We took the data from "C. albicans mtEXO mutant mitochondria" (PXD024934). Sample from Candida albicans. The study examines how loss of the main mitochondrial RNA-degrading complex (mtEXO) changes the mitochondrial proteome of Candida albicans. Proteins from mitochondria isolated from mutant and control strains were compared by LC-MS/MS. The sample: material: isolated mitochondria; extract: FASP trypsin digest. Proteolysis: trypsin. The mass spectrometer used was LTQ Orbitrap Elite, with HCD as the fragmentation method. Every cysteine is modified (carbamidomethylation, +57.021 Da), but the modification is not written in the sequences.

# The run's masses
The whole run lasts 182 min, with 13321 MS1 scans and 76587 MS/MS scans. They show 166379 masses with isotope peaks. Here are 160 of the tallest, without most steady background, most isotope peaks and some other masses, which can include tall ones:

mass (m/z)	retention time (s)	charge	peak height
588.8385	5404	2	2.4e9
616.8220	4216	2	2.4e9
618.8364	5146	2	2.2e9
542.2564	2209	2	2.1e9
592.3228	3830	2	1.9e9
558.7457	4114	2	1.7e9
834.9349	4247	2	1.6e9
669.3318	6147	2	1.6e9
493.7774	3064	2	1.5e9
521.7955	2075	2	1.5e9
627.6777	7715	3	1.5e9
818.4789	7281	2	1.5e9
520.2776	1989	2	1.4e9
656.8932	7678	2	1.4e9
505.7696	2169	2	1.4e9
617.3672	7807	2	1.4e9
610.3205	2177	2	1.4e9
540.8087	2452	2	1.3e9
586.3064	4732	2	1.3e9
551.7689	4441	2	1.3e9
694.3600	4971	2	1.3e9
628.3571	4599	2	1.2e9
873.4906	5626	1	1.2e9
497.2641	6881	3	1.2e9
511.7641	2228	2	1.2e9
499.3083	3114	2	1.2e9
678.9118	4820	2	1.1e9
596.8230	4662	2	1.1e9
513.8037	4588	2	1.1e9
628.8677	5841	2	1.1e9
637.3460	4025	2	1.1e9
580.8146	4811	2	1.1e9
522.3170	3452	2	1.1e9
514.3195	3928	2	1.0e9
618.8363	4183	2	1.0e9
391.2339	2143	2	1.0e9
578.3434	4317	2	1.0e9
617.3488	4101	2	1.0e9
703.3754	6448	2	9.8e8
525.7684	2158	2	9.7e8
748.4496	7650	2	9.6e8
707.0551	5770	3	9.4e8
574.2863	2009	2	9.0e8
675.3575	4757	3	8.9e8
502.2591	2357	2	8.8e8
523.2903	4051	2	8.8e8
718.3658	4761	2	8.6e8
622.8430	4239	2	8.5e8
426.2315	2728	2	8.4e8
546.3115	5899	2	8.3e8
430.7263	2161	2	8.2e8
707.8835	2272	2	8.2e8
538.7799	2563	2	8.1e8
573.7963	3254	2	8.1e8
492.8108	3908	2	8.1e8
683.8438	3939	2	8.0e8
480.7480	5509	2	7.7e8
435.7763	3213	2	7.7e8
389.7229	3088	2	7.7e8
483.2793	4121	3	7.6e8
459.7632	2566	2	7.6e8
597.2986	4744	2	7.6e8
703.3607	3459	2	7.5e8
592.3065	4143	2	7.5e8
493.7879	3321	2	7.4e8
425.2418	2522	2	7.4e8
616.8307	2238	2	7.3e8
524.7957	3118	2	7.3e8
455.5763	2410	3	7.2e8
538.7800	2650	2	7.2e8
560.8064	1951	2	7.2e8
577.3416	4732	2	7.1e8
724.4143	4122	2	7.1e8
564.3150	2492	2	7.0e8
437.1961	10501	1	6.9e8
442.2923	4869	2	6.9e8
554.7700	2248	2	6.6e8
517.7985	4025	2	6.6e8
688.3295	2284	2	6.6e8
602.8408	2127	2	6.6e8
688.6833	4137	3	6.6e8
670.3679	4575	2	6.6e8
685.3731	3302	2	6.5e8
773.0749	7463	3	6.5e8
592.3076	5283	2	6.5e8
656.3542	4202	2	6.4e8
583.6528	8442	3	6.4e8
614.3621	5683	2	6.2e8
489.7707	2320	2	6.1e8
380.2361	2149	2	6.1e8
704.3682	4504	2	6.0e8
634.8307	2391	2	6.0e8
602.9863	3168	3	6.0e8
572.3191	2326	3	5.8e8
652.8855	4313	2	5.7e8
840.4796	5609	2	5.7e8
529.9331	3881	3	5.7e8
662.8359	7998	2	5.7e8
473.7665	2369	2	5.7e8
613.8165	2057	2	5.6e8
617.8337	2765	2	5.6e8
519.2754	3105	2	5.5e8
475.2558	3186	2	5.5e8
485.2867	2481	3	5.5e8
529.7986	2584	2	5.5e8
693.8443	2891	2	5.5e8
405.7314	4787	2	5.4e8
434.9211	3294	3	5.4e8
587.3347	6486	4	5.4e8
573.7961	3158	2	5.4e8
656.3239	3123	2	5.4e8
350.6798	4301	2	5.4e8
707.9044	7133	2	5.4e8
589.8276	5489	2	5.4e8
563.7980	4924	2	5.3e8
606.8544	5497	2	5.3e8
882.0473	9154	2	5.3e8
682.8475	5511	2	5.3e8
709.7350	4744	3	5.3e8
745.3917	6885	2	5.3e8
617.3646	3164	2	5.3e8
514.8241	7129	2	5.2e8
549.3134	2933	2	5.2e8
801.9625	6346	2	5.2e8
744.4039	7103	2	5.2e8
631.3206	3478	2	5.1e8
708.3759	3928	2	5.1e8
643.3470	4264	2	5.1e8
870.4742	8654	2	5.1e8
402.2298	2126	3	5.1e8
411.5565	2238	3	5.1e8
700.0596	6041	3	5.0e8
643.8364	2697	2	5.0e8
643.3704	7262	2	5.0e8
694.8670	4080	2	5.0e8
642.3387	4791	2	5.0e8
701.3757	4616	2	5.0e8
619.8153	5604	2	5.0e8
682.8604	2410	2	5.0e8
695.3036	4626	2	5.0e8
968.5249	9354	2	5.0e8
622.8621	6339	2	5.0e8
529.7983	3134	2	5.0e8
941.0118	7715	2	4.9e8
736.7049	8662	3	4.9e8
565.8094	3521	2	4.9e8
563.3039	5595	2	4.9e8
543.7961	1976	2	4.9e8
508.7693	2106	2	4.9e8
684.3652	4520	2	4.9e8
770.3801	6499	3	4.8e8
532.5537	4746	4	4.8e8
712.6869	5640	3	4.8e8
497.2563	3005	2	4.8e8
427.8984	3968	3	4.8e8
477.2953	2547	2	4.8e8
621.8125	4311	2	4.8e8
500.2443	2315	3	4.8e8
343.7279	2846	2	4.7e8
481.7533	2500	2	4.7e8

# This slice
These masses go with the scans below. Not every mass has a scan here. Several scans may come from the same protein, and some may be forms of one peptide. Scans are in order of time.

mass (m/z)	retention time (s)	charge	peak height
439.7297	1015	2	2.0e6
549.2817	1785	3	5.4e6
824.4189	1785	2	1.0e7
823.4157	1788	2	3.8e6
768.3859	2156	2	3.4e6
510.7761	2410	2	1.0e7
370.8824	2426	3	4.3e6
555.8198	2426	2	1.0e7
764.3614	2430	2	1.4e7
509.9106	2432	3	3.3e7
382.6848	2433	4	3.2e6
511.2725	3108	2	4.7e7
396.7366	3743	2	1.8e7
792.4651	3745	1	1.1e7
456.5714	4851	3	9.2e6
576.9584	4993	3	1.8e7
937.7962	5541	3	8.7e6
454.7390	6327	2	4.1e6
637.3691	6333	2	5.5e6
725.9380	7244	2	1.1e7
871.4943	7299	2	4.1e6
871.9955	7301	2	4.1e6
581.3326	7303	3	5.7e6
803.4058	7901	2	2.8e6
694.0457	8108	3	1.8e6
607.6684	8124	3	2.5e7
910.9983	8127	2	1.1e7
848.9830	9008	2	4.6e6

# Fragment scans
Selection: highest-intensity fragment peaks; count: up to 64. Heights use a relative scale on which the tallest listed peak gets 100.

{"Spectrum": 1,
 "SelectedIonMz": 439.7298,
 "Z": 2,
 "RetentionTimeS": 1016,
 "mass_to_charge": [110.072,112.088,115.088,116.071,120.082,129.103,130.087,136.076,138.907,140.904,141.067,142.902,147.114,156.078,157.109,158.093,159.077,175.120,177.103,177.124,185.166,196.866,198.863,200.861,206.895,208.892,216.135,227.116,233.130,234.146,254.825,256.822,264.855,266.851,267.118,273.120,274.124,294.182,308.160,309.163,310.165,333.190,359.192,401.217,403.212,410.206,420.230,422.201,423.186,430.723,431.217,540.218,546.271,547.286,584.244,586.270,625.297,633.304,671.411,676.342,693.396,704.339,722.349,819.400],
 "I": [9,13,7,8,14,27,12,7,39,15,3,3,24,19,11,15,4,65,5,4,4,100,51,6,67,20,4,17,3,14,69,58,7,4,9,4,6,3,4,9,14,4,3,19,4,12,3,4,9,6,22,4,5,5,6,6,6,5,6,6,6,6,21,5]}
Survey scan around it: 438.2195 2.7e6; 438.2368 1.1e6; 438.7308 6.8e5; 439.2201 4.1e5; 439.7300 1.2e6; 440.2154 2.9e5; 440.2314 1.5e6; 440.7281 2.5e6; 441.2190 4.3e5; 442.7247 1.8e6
Peaks accounted for: y1 at 175.120, y3 at 333.190, y5 at 625.297, y6 at 722.349, b4 at 546.271, b5 at 633.304, b6 at 704.339, y1-18 at 157.109, y1-17 at 158.093, a6 at 676.342, prec-18^2 at 430.723, prec-17^2 at 431.217, R-17 immonium at 112.088, Y immonium at 136.076
Best match: RPYESAR - 99%
Protein: Small ribosomal subunit protein uS4 (RPS9B, A0A1D8PGY8)

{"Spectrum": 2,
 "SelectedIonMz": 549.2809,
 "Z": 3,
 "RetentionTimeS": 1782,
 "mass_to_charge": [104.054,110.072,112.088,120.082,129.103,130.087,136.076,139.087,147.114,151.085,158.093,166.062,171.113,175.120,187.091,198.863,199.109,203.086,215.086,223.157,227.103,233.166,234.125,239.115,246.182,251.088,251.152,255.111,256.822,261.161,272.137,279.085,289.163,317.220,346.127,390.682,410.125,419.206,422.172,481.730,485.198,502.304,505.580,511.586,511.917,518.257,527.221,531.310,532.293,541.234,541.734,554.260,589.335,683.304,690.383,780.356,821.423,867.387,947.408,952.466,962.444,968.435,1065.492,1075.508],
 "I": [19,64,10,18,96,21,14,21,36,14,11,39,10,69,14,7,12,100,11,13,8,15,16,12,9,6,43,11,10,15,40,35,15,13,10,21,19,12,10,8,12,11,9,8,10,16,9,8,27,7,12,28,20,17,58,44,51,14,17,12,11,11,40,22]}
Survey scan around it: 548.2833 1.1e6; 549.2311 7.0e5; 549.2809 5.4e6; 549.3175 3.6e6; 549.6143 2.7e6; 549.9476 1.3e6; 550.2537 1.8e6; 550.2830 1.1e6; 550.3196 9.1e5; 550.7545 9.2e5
Peaks accounted for: y1 at 175.120, y4 at 554.260, y5 at 683.304, y6 at 780.356, y6^2 at 390.682, y7 at 867.387, y8 at 968.435, y9 at 1065.492, y13^3 at 511.586, b2 at 251.152, y1-17 at 158.093, a2 at 223.157, H immonium at 110.072, R-17 immonium at 112.088, Y immonium at 136.076, y13^3 13C at 511.917
Best match: IHTTKPTSPESYER - 99%
Protein: GTPase (MTG2, Q59PR1)
Further peaks fit a co-eluting peptide: M(ox)MMTSGQAVK [z=2] - y1 at 147.114, y2 at 246.182, b2 at 279.085, y3 at 317.220, b3 at 410.125, y5 at 502.304, y6 at 589.335, y7 at 690.383, y8 at 821.423, y9 at 952.466

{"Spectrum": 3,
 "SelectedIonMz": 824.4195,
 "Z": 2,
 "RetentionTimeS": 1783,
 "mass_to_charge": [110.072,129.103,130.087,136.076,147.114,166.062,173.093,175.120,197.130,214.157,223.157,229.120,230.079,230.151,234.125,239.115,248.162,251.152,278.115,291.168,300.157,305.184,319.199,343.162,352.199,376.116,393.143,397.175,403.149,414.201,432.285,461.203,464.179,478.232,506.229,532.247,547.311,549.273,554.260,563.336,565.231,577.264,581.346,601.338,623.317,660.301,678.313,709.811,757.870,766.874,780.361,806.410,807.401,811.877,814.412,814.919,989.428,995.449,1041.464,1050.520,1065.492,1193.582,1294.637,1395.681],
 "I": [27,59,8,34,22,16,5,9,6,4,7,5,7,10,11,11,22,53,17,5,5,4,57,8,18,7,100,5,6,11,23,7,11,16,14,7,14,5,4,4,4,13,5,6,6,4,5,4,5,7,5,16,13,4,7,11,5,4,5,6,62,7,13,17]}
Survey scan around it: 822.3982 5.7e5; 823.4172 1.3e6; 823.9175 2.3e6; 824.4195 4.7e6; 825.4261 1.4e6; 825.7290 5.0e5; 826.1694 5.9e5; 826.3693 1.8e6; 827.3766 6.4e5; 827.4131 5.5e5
Peaks accounted for: y1 at 175.120, y4 at 554.260, y6 at 780.361, y9 at 1065.492, y10 at 1193.582, y11 at 1294.637, y12 at 1395.681, y13^2 at 766.874, b2 at 251.152, b3 at 352.199, b5 at 581.346, y13-18^2 at 757.870, b5-18 at 563.336, a2 at 223.157, prec-18^2 at 814.412, H immonium at 110.072, Y immonium at 136.076, prec-18^2 13C at 814.919
Best match: IHTTKPTSPESYER selected as M+2 - 99%
Protein: GTPase (MTG2, Q59PR1)

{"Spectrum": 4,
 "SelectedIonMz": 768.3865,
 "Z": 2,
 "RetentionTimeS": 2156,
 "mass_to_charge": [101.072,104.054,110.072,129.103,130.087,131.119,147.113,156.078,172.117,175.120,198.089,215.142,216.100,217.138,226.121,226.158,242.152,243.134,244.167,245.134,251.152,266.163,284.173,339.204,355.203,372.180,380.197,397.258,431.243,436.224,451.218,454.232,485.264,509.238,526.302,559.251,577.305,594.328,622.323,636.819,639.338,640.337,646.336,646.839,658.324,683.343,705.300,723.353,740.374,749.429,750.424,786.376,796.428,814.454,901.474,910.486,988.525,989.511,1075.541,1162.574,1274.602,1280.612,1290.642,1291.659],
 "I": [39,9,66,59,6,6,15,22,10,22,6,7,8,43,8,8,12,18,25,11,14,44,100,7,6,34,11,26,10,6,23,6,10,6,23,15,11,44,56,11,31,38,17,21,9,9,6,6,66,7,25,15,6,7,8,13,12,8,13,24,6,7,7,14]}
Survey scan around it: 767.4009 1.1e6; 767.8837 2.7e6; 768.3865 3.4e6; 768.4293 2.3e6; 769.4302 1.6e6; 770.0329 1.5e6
Peaks accounted for: y1 at 147.113, y2 at 244.167, y7 at 814.454, y8 at 901.474, y9 at 988.525, y10 at 1075.541, y11 at 1162.574, y12 at 1290.642, b2 at 245.134, y1-18 at 129.103, y1-17 at 130.087, y2-18 at 226.158, y3-17 at 355.203, y7-18 at 796.428, y12-18^2 at 636.819, a2 at 217.138, Q immonium at 101.072, M immonium at 104.054
Best match: MLQSSSSNTLNQPK selected as M+1 - 99%
Protein: GTPase (MTG2, Q59PR1)

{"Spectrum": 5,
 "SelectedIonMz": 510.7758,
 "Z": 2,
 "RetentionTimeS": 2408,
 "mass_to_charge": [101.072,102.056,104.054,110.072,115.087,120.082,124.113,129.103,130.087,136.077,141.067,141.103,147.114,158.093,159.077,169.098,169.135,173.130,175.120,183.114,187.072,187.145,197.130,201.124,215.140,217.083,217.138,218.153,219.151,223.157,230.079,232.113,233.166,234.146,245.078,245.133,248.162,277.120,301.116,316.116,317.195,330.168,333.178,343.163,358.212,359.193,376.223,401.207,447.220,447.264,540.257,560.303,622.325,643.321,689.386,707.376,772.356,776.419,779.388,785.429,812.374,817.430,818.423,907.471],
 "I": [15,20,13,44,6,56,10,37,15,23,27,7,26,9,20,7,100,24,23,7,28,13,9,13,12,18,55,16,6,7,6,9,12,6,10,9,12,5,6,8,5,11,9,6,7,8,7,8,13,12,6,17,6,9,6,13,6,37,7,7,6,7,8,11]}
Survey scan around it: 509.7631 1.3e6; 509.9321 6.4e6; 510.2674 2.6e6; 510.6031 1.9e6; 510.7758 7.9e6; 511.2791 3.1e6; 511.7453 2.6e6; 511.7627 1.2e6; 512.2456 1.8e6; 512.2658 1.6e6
Peaks accounted for: y1 at 147.114, y2 at 248.162, y3 at 376.223, y4 at 447.264, y6 at 689.386, y7 at 776.419, b2 at 245.133, y1-18 at 129.103, y1-17 at 130.087, y3-18 at 358.212, y3-17 at 359.193, a2 at 217.138, SEI internal at 330.168, SEIA internal at 401.207, Q immonium at 101.072, E immonium at 102.056, M immonium at 104.054
Best match: LMSEIAQTK - 99%
Protein: GTPase (MTG2, Q59PR1)

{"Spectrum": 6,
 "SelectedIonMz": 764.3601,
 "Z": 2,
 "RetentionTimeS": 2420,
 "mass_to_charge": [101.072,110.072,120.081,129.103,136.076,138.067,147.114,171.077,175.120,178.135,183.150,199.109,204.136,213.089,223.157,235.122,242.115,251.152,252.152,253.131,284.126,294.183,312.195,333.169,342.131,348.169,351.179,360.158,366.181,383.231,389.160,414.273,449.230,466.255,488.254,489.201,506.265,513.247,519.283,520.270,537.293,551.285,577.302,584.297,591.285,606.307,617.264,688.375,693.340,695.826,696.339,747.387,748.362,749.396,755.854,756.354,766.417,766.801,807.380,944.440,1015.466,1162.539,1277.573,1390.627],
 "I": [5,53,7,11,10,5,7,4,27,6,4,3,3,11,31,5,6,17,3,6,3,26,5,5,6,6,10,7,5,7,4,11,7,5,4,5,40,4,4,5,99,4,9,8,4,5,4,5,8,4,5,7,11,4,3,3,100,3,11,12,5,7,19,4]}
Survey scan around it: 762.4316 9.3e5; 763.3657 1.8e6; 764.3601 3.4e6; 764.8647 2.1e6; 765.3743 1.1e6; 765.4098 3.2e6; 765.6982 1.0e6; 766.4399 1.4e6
Peaks accounted for: y1 at 175.120, y6 at 606.307, y7 at 693.340, y8 at 807.380, y9 at 944.440, y10 at 1015.466, y11 at 1162.539, y12 at 1277.573, y13^2 at 695.826, b2 at 251.152, b3 at 366.181, b4 at 513.247, b5 at 584.297, b3-18 at 348.169, a2 at 223.157, prec-17^2 at 755.854, H immonium at 110.072, F immonium at 120.081, Y immonium at 136.076, prec-17^2 13C at 756.354
Best match: HIDFAHNSPYGGGR - 99%
Protein: Small ribosomal subunit protein uS4 (RPS9B, A0A1D8PGY8)

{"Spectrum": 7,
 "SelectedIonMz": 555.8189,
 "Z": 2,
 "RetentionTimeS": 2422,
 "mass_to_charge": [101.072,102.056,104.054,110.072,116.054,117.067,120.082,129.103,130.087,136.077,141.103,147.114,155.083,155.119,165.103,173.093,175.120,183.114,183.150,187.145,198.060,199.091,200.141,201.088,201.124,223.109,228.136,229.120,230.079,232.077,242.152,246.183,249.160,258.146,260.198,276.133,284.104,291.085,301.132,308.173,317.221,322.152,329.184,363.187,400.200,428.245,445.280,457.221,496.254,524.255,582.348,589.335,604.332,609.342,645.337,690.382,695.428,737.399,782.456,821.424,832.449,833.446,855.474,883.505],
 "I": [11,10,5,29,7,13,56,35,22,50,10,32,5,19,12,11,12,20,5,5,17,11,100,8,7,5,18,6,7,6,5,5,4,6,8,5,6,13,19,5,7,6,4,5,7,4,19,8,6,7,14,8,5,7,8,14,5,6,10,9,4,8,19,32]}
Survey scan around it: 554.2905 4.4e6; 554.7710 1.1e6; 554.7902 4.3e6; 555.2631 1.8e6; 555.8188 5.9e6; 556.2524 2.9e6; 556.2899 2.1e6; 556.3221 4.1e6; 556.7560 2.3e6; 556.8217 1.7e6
Peaks accounted for: y1 at 147.114, y4 at 445.280, y6 at 695.428, y7 at 782.456, y8 at 883.505, b2 at 228.136, b3 at 329.184, y1-18 at 129.103, y1-17 at 130.087, y2-17 at 258.146, a2 at 200.141, LHG internal at 308.173, Q immonium at 101.072, H immonium at 110.072
Best match: NITSLHGLQK - 99%
Protein: GTPase (MTG2, Q59PR1)

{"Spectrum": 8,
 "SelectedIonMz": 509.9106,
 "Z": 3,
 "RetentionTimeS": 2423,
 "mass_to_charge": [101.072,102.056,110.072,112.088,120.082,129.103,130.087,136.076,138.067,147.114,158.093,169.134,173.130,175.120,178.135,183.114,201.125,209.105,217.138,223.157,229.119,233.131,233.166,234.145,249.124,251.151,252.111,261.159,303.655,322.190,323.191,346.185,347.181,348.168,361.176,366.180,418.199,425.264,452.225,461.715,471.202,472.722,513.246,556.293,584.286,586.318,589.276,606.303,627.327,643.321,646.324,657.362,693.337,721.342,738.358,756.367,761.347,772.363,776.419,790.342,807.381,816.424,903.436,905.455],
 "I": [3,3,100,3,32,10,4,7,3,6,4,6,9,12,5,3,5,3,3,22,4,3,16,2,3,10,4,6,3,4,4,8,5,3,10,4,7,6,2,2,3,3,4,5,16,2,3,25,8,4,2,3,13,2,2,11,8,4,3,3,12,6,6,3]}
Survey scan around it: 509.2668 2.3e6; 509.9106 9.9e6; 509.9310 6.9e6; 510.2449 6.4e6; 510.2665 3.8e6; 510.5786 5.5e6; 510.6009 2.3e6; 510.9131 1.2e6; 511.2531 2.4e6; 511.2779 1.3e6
Same neutral mass as scan 6, at another charge and at about the same time. Recurring here: scan 6's b2, b3, b4, b5, y1, y6, y7 and y8.
Peaks accounted for: y1 at 175.120, y4 at 346.185, y6 at 606.303, y6^2 at 303.655, y7 at 693.337, y8 at 807.381, y9^2 at 472.722, b2 at 251.151, b3 at 366.180, b4 at 513.246, b5 at 584.286, b6 at 721.342, b6^2 at 361.176, b7^2 at 418.199, b8^2 at 461.715, y1-17 at 158.093, y6-17 at 589.276, b3-18 at 348.168, a2 at 223.157, a5 at 556.293, ID-28 internal at 201.125, AH internal at 209.105, ID internal at 229.119, HN internal at 252.111, DFAH internal at 471.202, H immonium at 110.072, R-17 immonium at 112.088, F immonium at 120.082, Y immonium at 136.076
Best match: HIDFAHNSPYGGGR - 99%
Protein: Small ribosomal subunit protein uS4 (RPS9B, A0A1D8PGY8)

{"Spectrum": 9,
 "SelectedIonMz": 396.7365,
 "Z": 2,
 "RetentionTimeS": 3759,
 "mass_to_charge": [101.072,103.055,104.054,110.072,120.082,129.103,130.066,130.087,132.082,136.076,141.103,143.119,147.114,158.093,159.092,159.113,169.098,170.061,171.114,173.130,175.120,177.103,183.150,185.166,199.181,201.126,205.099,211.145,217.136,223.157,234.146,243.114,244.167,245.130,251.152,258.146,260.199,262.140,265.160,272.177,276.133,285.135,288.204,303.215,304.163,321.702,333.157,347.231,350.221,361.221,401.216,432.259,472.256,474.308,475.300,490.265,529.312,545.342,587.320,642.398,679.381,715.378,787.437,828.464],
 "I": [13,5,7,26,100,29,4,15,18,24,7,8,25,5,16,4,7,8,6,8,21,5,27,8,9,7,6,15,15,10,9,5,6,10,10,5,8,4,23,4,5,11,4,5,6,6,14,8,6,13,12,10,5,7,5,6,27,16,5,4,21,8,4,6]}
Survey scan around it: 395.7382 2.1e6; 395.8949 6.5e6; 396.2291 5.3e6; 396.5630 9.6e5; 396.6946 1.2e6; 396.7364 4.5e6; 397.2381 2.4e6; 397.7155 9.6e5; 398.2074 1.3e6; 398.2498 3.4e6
Peaks accounted for: y1 at 147.114, y2 at 234.146, y3 at 347.231, y6 at 679.381, b2 at 171.114, y1-18 at 129.103, y1-17 at 130.087, a2 at 143.119, GFQ internal at 333.157, Q immonium at 101.072, F immonium at 120.082
Best match: IGFQLSK - 95%
Protein: Small ribosomal subunit protein uS4 (RPS9B, A0A1D8PGY8)

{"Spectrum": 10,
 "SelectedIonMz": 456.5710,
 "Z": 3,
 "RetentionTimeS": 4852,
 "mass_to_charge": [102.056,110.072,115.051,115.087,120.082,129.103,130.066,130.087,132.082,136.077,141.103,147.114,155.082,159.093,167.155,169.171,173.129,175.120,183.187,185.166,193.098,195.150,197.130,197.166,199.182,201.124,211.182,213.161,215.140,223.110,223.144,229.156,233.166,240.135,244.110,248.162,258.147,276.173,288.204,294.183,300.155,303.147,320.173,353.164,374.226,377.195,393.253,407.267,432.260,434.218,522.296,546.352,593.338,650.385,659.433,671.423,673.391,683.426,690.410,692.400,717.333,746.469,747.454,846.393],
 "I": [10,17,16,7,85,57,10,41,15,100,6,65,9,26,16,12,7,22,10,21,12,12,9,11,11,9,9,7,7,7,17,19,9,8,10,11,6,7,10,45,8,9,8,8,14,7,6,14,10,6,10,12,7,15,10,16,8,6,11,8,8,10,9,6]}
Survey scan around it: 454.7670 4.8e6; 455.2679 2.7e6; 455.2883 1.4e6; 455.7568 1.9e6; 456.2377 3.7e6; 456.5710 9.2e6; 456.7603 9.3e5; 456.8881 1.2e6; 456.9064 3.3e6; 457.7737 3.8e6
Peaks accounted for: y1 at 147.114, y2 at 294.183, y3 at 407.267, b2 at 115.051, b4 at 434.218, b7 at 717.333, y1-18 at 129.103, y1-17 at 130.087, y2-18 at 276.173, PG internal at 155.082, GW internal at 244.110, YR internal at 320.173, GYR internal at 377.195, E immonium at 102.056, F immonium at 120.082, Y immonium at 136.077, W immonium at 159.093
Best match: GGYRPGEGWIFK selected as M+1 - 99%
Protein: GTPase (MTG2, Q59PR1)

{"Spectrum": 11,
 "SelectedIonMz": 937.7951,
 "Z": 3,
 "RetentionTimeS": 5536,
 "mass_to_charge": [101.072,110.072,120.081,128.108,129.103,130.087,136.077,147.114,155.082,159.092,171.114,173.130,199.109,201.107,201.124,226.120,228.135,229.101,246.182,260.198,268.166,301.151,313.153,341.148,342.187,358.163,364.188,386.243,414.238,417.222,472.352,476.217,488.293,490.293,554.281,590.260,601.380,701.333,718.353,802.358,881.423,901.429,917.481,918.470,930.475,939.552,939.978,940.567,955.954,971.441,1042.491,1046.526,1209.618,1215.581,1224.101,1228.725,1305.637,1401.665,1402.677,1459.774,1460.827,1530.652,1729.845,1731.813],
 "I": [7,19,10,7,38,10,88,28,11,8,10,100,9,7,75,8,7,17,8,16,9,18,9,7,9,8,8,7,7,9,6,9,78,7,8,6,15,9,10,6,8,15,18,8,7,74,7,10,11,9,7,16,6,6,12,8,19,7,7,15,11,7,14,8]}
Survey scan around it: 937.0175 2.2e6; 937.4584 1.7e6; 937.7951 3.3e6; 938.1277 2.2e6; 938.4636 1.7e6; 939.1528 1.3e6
Peaks accounted for: y1 at 147.114, y2 at 260.198, y4 at 488.293, y5 at 601.380, y8 at 917.481, y9 at 1046.526, y15 at 1729.845, y21^2 at 1224.101, y22^2 at 1305.637, b2 at 201.124, b3 at 364.188, y1-18 at 129.103, y1-17 at 130.087, y21-17^2 at 1215.581, a2 at 173.130, PT-28 internal at 171.114, PT internal at 199.109, PM-28 internal at 201.107, PQ internal at 226.120, PM internal at 229.101, PTN internal at 313.153, PQD internal at 341.148, IPM internal at 342.187, YPTN internal at 476.217, PTNYN internal at 590.260, PTNYNK internal at 718.353, Q immonium at 101.072, Y immonium at 136.077
Best match: TVYPTNYNKPQDETLENSDIPMIK selected as M+1 - 90%
Protein: GTPase (MTG2, Q59PR1)

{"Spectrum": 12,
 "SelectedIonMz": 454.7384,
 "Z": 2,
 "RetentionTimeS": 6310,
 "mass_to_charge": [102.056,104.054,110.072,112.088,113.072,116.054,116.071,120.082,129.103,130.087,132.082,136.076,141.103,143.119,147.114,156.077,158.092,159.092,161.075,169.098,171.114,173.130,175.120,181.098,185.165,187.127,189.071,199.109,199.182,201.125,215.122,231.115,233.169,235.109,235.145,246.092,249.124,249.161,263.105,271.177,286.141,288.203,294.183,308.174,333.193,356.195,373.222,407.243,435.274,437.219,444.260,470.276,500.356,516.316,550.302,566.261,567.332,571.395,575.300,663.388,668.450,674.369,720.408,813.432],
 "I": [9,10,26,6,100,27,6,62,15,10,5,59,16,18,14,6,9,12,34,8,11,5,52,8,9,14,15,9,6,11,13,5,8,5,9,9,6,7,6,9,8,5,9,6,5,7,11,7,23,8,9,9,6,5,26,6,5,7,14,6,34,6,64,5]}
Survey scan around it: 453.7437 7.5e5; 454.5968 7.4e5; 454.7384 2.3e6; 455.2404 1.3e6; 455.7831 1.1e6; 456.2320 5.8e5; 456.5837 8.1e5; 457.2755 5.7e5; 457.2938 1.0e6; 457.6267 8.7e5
Peaks accounted for: y1 at 175.120, y2 at 288.203, y3 at 435.274, y4 at 550.302, y5 at 663.388, y6 at 720.408, b2 at 189.071, b3 at 246.092, y1-17 at 158.092, y2-17 at 271.177, a2 at 161.075, GLD internal at 286.141, M immonium at 104.054, R-17 immonium at 112.088, F immonium at 120.082
Best match: GMGLDFLR - 99%
Protein: GTPase (MTG2, Q59PR1)

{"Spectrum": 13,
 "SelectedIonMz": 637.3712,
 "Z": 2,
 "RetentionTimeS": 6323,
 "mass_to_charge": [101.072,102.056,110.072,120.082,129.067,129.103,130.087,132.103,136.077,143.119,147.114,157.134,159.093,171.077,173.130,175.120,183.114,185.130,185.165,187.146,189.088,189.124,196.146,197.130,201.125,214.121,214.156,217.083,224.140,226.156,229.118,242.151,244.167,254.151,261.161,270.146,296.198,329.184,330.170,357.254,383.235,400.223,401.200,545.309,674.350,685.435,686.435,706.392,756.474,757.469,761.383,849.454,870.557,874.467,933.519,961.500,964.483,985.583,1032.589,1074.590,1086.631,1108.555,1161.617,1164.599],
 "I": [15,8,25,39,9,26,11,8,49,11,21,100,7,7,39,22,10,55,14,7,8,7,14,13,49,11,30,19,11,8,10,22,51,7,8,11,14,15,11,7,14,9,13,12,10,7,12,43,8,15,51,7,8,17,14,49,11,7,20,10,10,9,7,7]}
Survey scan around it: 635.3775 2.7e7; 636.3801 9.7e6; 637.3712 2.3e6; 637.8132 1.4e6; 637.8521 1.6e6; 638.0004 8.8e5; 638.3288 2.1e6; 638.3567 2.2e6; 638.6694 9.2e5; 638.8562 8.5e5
Peaks accounted for: y1 at 175.120, y6 at 706.392, y8 at 933.519, y9 at 1032.589, b2 at 242.151, b2-18 at 224.140, a1 at 101.072, a2 at 214.156, F immonium at 120.082
Best match: QIVNIPSFTVR - 90%
Protein: Small ribosomal subunit protein uS4 (RPS9B, A0A1D8PGY8)
Further peaks fit a co-eluting peptide: LSISISEAEVAR [z=2] - b2 at 201.125, y5 at 545.309, y6 at 674.350, y7 at 761.383, y8 at 874.467, y9 at 961.500, y10 at 1074.590, y11 at 1161.617

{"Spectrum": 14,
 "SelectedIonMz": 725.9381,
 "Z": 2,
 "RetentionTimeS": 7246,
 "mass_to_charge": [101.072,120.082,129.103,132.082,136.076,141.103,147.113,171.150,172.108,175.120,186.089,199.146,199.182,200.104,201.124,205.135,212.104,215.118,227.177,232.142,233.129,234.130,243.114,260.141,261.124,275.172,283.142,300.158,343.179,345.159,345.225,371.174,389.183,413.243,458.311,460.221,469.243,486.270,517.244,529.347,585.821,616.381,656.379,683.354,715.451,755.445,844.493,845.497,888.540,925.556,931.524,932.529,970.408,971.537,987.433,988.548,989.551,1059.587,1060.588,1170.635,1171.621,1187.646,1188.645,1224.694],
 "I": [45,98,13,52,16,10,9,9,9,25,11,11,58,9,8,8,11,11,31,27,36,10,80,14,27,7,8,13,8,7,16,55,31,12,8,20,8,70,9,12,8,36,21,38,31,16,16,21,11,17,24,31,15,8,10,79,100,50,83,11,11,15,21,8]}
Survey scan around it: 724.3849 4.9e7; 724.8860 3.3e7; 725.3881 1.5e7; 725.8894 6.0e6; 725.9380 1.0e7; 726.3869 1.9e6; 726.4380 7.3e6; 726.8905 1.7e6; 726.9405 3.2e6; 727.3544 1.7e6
Peaks accounted for: y1 at 147.113, y3 at 275.172, y5 at 486.270, y7 at 656.379, y8 at 755.445, y10 at 925.556, y13 at 1224.694, b2 at 227.177, b4 at 413.243, y1-18 at 129.103, y5-17 at 469.243, a2 at 199.182
Best match: LIADLGLVGLPNAGK - 99%
Protein: GTPase (MTG2, Q59PR1)

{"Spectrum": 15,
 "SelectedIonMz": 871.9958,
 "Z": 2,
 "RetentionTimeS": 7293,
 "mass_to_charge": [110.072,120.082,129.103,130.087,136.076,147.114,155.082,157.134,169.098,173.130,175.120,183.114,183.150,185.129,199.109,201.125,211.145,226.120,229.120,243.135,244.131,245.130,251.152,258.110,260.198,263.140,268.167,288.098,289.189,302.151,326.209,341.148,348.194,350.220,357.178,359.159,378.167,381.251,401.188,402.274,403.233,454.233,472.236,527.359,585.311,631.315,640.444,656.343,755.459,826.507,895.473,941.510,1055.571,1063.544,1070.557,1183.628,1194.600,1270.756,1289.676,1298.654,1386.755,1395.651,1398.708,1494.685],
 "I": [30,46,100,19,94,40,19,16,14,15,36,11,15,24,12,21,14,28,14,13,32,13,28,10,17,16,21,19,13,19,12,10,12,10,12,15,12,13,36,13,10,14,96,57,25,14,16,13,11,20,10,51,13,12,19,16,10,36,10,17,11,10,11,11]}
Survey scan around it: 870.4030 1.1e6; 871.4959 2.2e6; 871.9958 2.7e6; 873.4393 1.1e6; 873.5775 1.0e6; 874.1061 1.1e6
Peaks accounted for: y1 at 147.114, y2 at 260.198, y5 at 527.359, y6 at 640.444, y8 at 826.507, y12 at 1270.756, b2 at 229.120, y1-18 at 129.103, y1-17 at 130.087, b4-18 at 454.233, a2 at 201.125, IPG internal at 268.167, FTV internal at 348.194, DKD internal at 359.159, IPGI internal at 381.251, PFTVAD internal at 631.315, F immonium at 120.082
Best match: IDKDPFTVADIPGIIK selected as M+1 - 99%
Protein: GTPase (MTG2, Q59PR1)

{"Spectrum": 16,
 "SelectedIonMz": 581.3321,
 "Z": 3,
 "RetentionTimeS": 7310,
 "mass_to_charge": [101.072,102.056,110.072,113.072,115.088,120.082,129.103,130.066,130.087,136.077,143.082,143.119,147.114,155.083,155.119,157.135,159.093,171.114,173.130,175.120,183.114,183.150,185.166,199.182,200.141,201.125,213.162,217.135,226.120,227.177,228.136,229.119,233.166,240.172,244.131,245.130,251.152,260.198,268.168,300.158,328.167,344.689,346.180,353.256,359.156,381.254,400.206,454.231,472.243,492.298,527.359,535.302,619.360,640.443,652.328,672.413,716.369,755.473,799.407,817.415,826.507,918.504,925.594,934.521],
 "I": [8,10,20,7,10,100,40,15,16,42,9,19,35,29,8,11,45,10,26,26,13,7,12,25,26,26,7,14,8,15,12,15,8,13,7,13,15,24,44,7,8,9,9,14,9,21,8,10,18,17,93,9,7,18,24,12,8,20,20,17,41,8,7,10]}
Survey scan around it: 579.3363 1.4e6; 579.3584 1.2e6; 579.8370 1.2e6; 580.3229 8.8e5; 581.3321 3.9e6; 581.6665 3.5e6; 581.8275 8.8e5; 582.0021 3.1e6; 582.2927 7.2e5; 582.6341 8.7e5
Peaks accounted for: y1 at 147.114, y2 at 260.198, y5 at 527.359, y6 at 640.443, y7 at 755.473, y8 at 826.507, b2 at 229.119, b4 at 472.243, b6 at 716.369, b7 at 817.415, y1-18 at 129.103, y1-17 at 130.087, b4-18 at 454.231, b7-18 at 799.407, b7-18^2 at 400.206, a2 at 201.125, IPG internal at 268.168, ADI internal at 300.158, PFT-18 internal at 328.167, PFT internal at 346.180, DKD internal at 359.156, IPGI internal at 381.254, F immonium at 120.082
Best match: IDKDPFTVADIPGIIK - 99%
Protein: GTPase (MTG2, Q59PR1)

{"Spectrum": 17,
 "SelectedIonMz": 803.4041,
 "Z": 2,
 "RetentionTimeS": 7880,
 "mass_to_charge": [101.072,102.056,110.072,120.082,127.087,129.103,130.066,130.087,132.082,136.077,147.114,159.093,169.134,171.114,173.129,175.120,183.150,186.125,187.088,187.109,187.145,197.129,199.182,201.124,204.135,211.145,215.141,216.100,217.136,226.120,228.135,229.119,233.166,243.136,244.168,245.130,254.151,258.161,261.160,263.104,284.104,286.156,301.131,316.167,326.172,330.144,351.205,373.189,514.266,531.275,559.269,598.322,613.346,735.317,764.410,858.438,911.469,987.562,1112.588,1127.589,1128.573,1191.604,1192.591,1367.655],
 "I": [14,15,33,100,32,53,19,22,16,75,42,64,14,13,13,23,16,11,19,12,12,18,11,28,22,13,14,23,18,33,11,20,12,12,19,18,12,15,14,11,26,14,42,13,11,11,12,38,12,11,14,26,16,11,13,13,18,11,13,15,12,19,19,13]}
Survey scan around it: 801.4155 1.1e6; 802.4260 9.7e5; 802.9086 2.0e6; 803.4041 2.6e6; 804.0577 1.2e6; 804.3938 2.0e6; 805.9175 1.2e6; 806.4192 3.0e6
Peaks accounted for: no assignments
Best match: no peptide assigned

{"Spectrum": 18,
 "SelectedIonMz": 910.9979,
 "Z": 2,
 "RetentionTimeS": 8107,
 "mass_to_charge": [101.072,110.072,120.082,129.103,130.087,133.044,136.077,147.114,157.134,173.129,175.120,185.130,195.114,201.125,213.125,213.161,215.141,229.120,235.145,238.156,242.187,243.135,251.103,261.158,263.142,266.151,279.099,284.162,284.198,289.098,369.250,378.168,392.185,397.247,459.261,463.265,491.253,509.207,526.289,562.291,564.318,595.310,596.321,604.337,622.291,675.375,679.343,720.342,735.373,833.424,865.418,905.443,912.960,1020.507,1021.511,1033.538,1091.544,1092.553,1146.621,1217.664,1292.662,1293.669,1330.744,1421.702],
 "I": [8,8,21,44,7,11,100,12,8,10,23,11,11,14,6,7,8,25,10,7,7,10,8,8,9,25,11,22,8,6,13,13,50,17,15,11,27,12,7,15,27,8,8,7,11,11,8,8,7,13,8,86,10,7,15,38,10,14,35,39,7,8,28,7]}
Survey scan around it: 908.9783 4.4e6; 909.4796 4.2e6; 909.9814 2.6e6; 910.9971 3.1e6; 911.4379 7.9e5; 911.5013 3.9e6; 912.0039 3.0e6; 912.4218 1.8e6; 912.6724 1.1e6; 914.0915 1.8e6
Peaks accounted for: y1 at 175.120, y4 at 564.318, y5 at 679.343, y7 at 905.443, y8 at 1033.538, y9 at 1146.621, y10 at 1217.664, y11 at 1330.744, b2 at 229.120, b3 at 392.185, b4 at 491.253, b5 at 604.337, b6 at 675.375, a2 at 201.125, LA-28 internal at 157.134, LA internal at 185.130, VL internal at 213.161, LE-28 internal at 215.141, YV-28 internal at 235.145, LK internal at 242.187, LE internal at 243.135, DY-28 internal at 251.103, YV internal at 263.142, DY internal at 279.099, VLA internal at 284.198, DYV internal at 378.168, F immonium at 120.082, Y immonium at 136.077
Best match: LDYVLALKPEDFLER - 99%
Protein: Small ribosomal subunit protein uS4 (RPS9B, A0A1D8PGY8)

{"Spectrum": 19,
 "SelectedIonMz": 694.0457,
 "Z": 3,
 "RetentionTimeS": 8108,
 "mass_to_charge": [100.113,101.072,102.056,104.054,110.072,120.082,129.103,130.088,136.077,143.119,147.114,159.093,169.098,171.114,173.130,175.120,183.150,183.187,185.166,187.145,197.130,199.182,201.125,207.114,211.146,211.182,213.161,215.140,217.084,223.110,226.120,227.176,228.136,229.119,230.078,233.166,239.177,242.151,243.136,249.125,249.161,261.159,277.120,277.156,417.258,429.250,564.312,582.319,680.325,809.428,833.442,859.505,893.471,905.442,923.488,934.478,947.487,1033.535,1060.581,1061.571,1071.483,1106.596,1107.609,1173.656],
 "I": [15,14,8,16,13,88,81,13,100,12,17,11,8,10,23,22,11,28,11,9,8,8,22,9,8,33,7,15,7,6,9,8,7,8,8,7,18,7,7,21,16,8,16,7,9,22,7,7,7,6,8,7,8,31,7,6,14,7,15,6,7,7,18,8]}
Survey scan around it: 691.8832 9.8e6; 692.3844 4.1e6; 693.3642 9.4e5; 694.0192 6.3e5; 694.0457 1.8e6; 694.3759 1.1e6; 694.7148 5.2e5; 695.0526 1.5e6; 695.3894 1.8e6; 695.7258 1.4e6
Against scan 18, this peptide measures about 259.13 Da heavier. Recurring here: scan 18's y1, y4, y7 and y8.
Peaks accounted for: y1 at 175.120, y4 at 564.312, y7 at 905.442, y8 at 1033.535, E immonium at 102.056, M immonium at 104.054, F immonium at 120.082, Y immonium at 136.077
Best match: MKLDYVLALKPEDFLER - 50%
Protein: Small ribosomal subunit protein uS4 (RPS9B, A0A1D8PGY8), if the peptide is right

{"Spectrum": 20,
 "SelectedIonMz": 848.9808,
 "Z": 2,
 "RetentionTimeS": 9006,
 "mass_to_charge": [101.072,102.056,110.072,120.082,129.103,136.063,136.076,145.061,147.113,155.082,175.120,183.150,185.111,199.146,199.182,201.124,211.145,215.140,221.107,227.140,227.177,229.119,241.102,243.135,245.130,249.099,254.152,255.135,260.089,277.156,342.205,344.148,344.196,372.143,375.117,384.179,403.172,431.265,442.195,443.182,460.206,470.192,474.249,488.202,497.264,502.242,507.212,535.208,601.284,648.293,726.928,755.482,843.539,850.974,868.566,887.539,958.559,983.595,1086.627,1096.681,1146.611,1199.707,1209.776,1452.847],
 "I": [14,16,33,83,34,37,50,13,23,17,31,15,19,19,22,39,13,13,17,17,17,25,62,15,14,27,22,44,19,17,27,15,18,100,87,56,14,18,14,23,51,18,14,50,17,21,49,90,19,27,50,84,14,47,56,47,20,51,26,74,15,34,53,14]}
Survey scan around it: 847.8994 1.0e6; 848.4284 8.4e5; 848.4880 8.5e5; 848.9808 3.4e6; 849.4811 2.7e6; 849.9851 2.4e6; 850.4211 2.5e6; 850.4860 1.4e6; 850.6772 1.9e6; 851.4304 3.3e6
Peaks accounted for: y1 at 175.120, y7 at 755.482, y8 at 868.566, y9 at 983.595, y10 at 1096.681, b2 at 145.061, b3 at 260.089, b4 at 375.117, b5 at 488.202, b6 at 601.284, b5-18 at 470.192, a5 at 460.206, DII internal at 342.205, DDI internal at 344.148
Best match: SGDDIIIDIPLGTIVR - 99%
Protein: GTPase (MTG2, Q59PR1)

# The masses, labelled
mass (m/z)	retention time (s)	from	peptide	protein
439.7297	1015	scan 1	RPYESAR	RPS9B
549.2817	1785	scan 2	IHTTKPTSPESYER	MTG2
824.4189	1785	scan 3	IHTTKPTSPESYER selected as M+2	MTG2
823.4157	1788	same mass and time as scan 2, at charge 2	IHTTKPTSPESYER	MTG2
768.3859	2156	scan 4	MLQSSSSNTLNQPK selected as M+1	MTG2
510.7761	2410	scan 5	LMSEIAQTK	MTG2
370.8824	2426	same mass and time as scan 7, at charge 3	NITSLHGLQK	MTG2
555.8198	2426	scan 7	NITSLHGLQK	MTG2
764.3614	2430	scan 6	HIDFAHNSPYGGGR	RPS9B
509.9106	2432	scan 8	HIDFAHNSPYGGGR	RPS9B
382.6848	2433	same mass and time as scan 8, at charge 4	HIDFAHNSPYGGGR	RPS9B
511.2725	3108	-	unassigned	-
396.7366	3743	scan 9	IGFQLSK	RPS9B
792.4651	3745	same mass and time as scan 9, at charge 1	IGFQLSK	RPS9B
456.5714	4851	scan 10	GGYRPGEGWIFK selected as M+1	MTG2
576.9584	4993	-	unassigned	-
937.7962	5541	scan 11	TVYPTNYNKPQDETLENSDIPMIK selected as M+1	MTG2
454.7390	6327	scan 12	GMGLDFLR	MTG2
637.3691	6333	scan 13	QIVNIPSFTVR	RPS9B
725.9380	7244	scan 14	LIADLGLVGLPNAGK	MTG2
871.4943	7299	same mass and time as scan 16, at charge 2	IDKDPFTVADIPGIIK	MTG2
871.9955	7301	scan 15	IDKDPFTVADIPGIIK selected as M+1	MTG2
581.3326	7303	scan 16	IDKDPFTVADIPGIIK	MTG2
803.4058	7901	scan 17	unassigned	-
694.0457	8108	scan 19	MKLDYVLALKPEDFLER (uncertain)	RPS9B, if the peptide is right
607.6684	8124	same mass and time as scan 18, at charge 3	LDYVLALKPEDFLER	RPS9B
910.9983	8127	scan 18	LDYVLALKPEDFLER	RPS9B
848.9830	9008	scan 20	SGDDIIIDIPLGTIVR	MTG2

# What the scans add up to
- Scans 1, 6, 8, 9, 13 and 18: 5 peptides of Small ribosomal subunit protein uS4 (RPS9B, A0A1D8PGY8). These scans cover residues 17-23, 45-51, 93-107, 139-149 and 155-168 of its 189 residues. Scan 19 may belong here too.
- Scans 2, 3, 4, 5, 7, 10, 11, 12, 14, 15, 16 and 20: 10 peptides of GTPase (MTG2, Q59PR1). These scans cover residues 25-38, 42-79, 183-192, 211-226, 266-277, 372-386, 419-434, 441-448 and 537-545 of its 548 residues.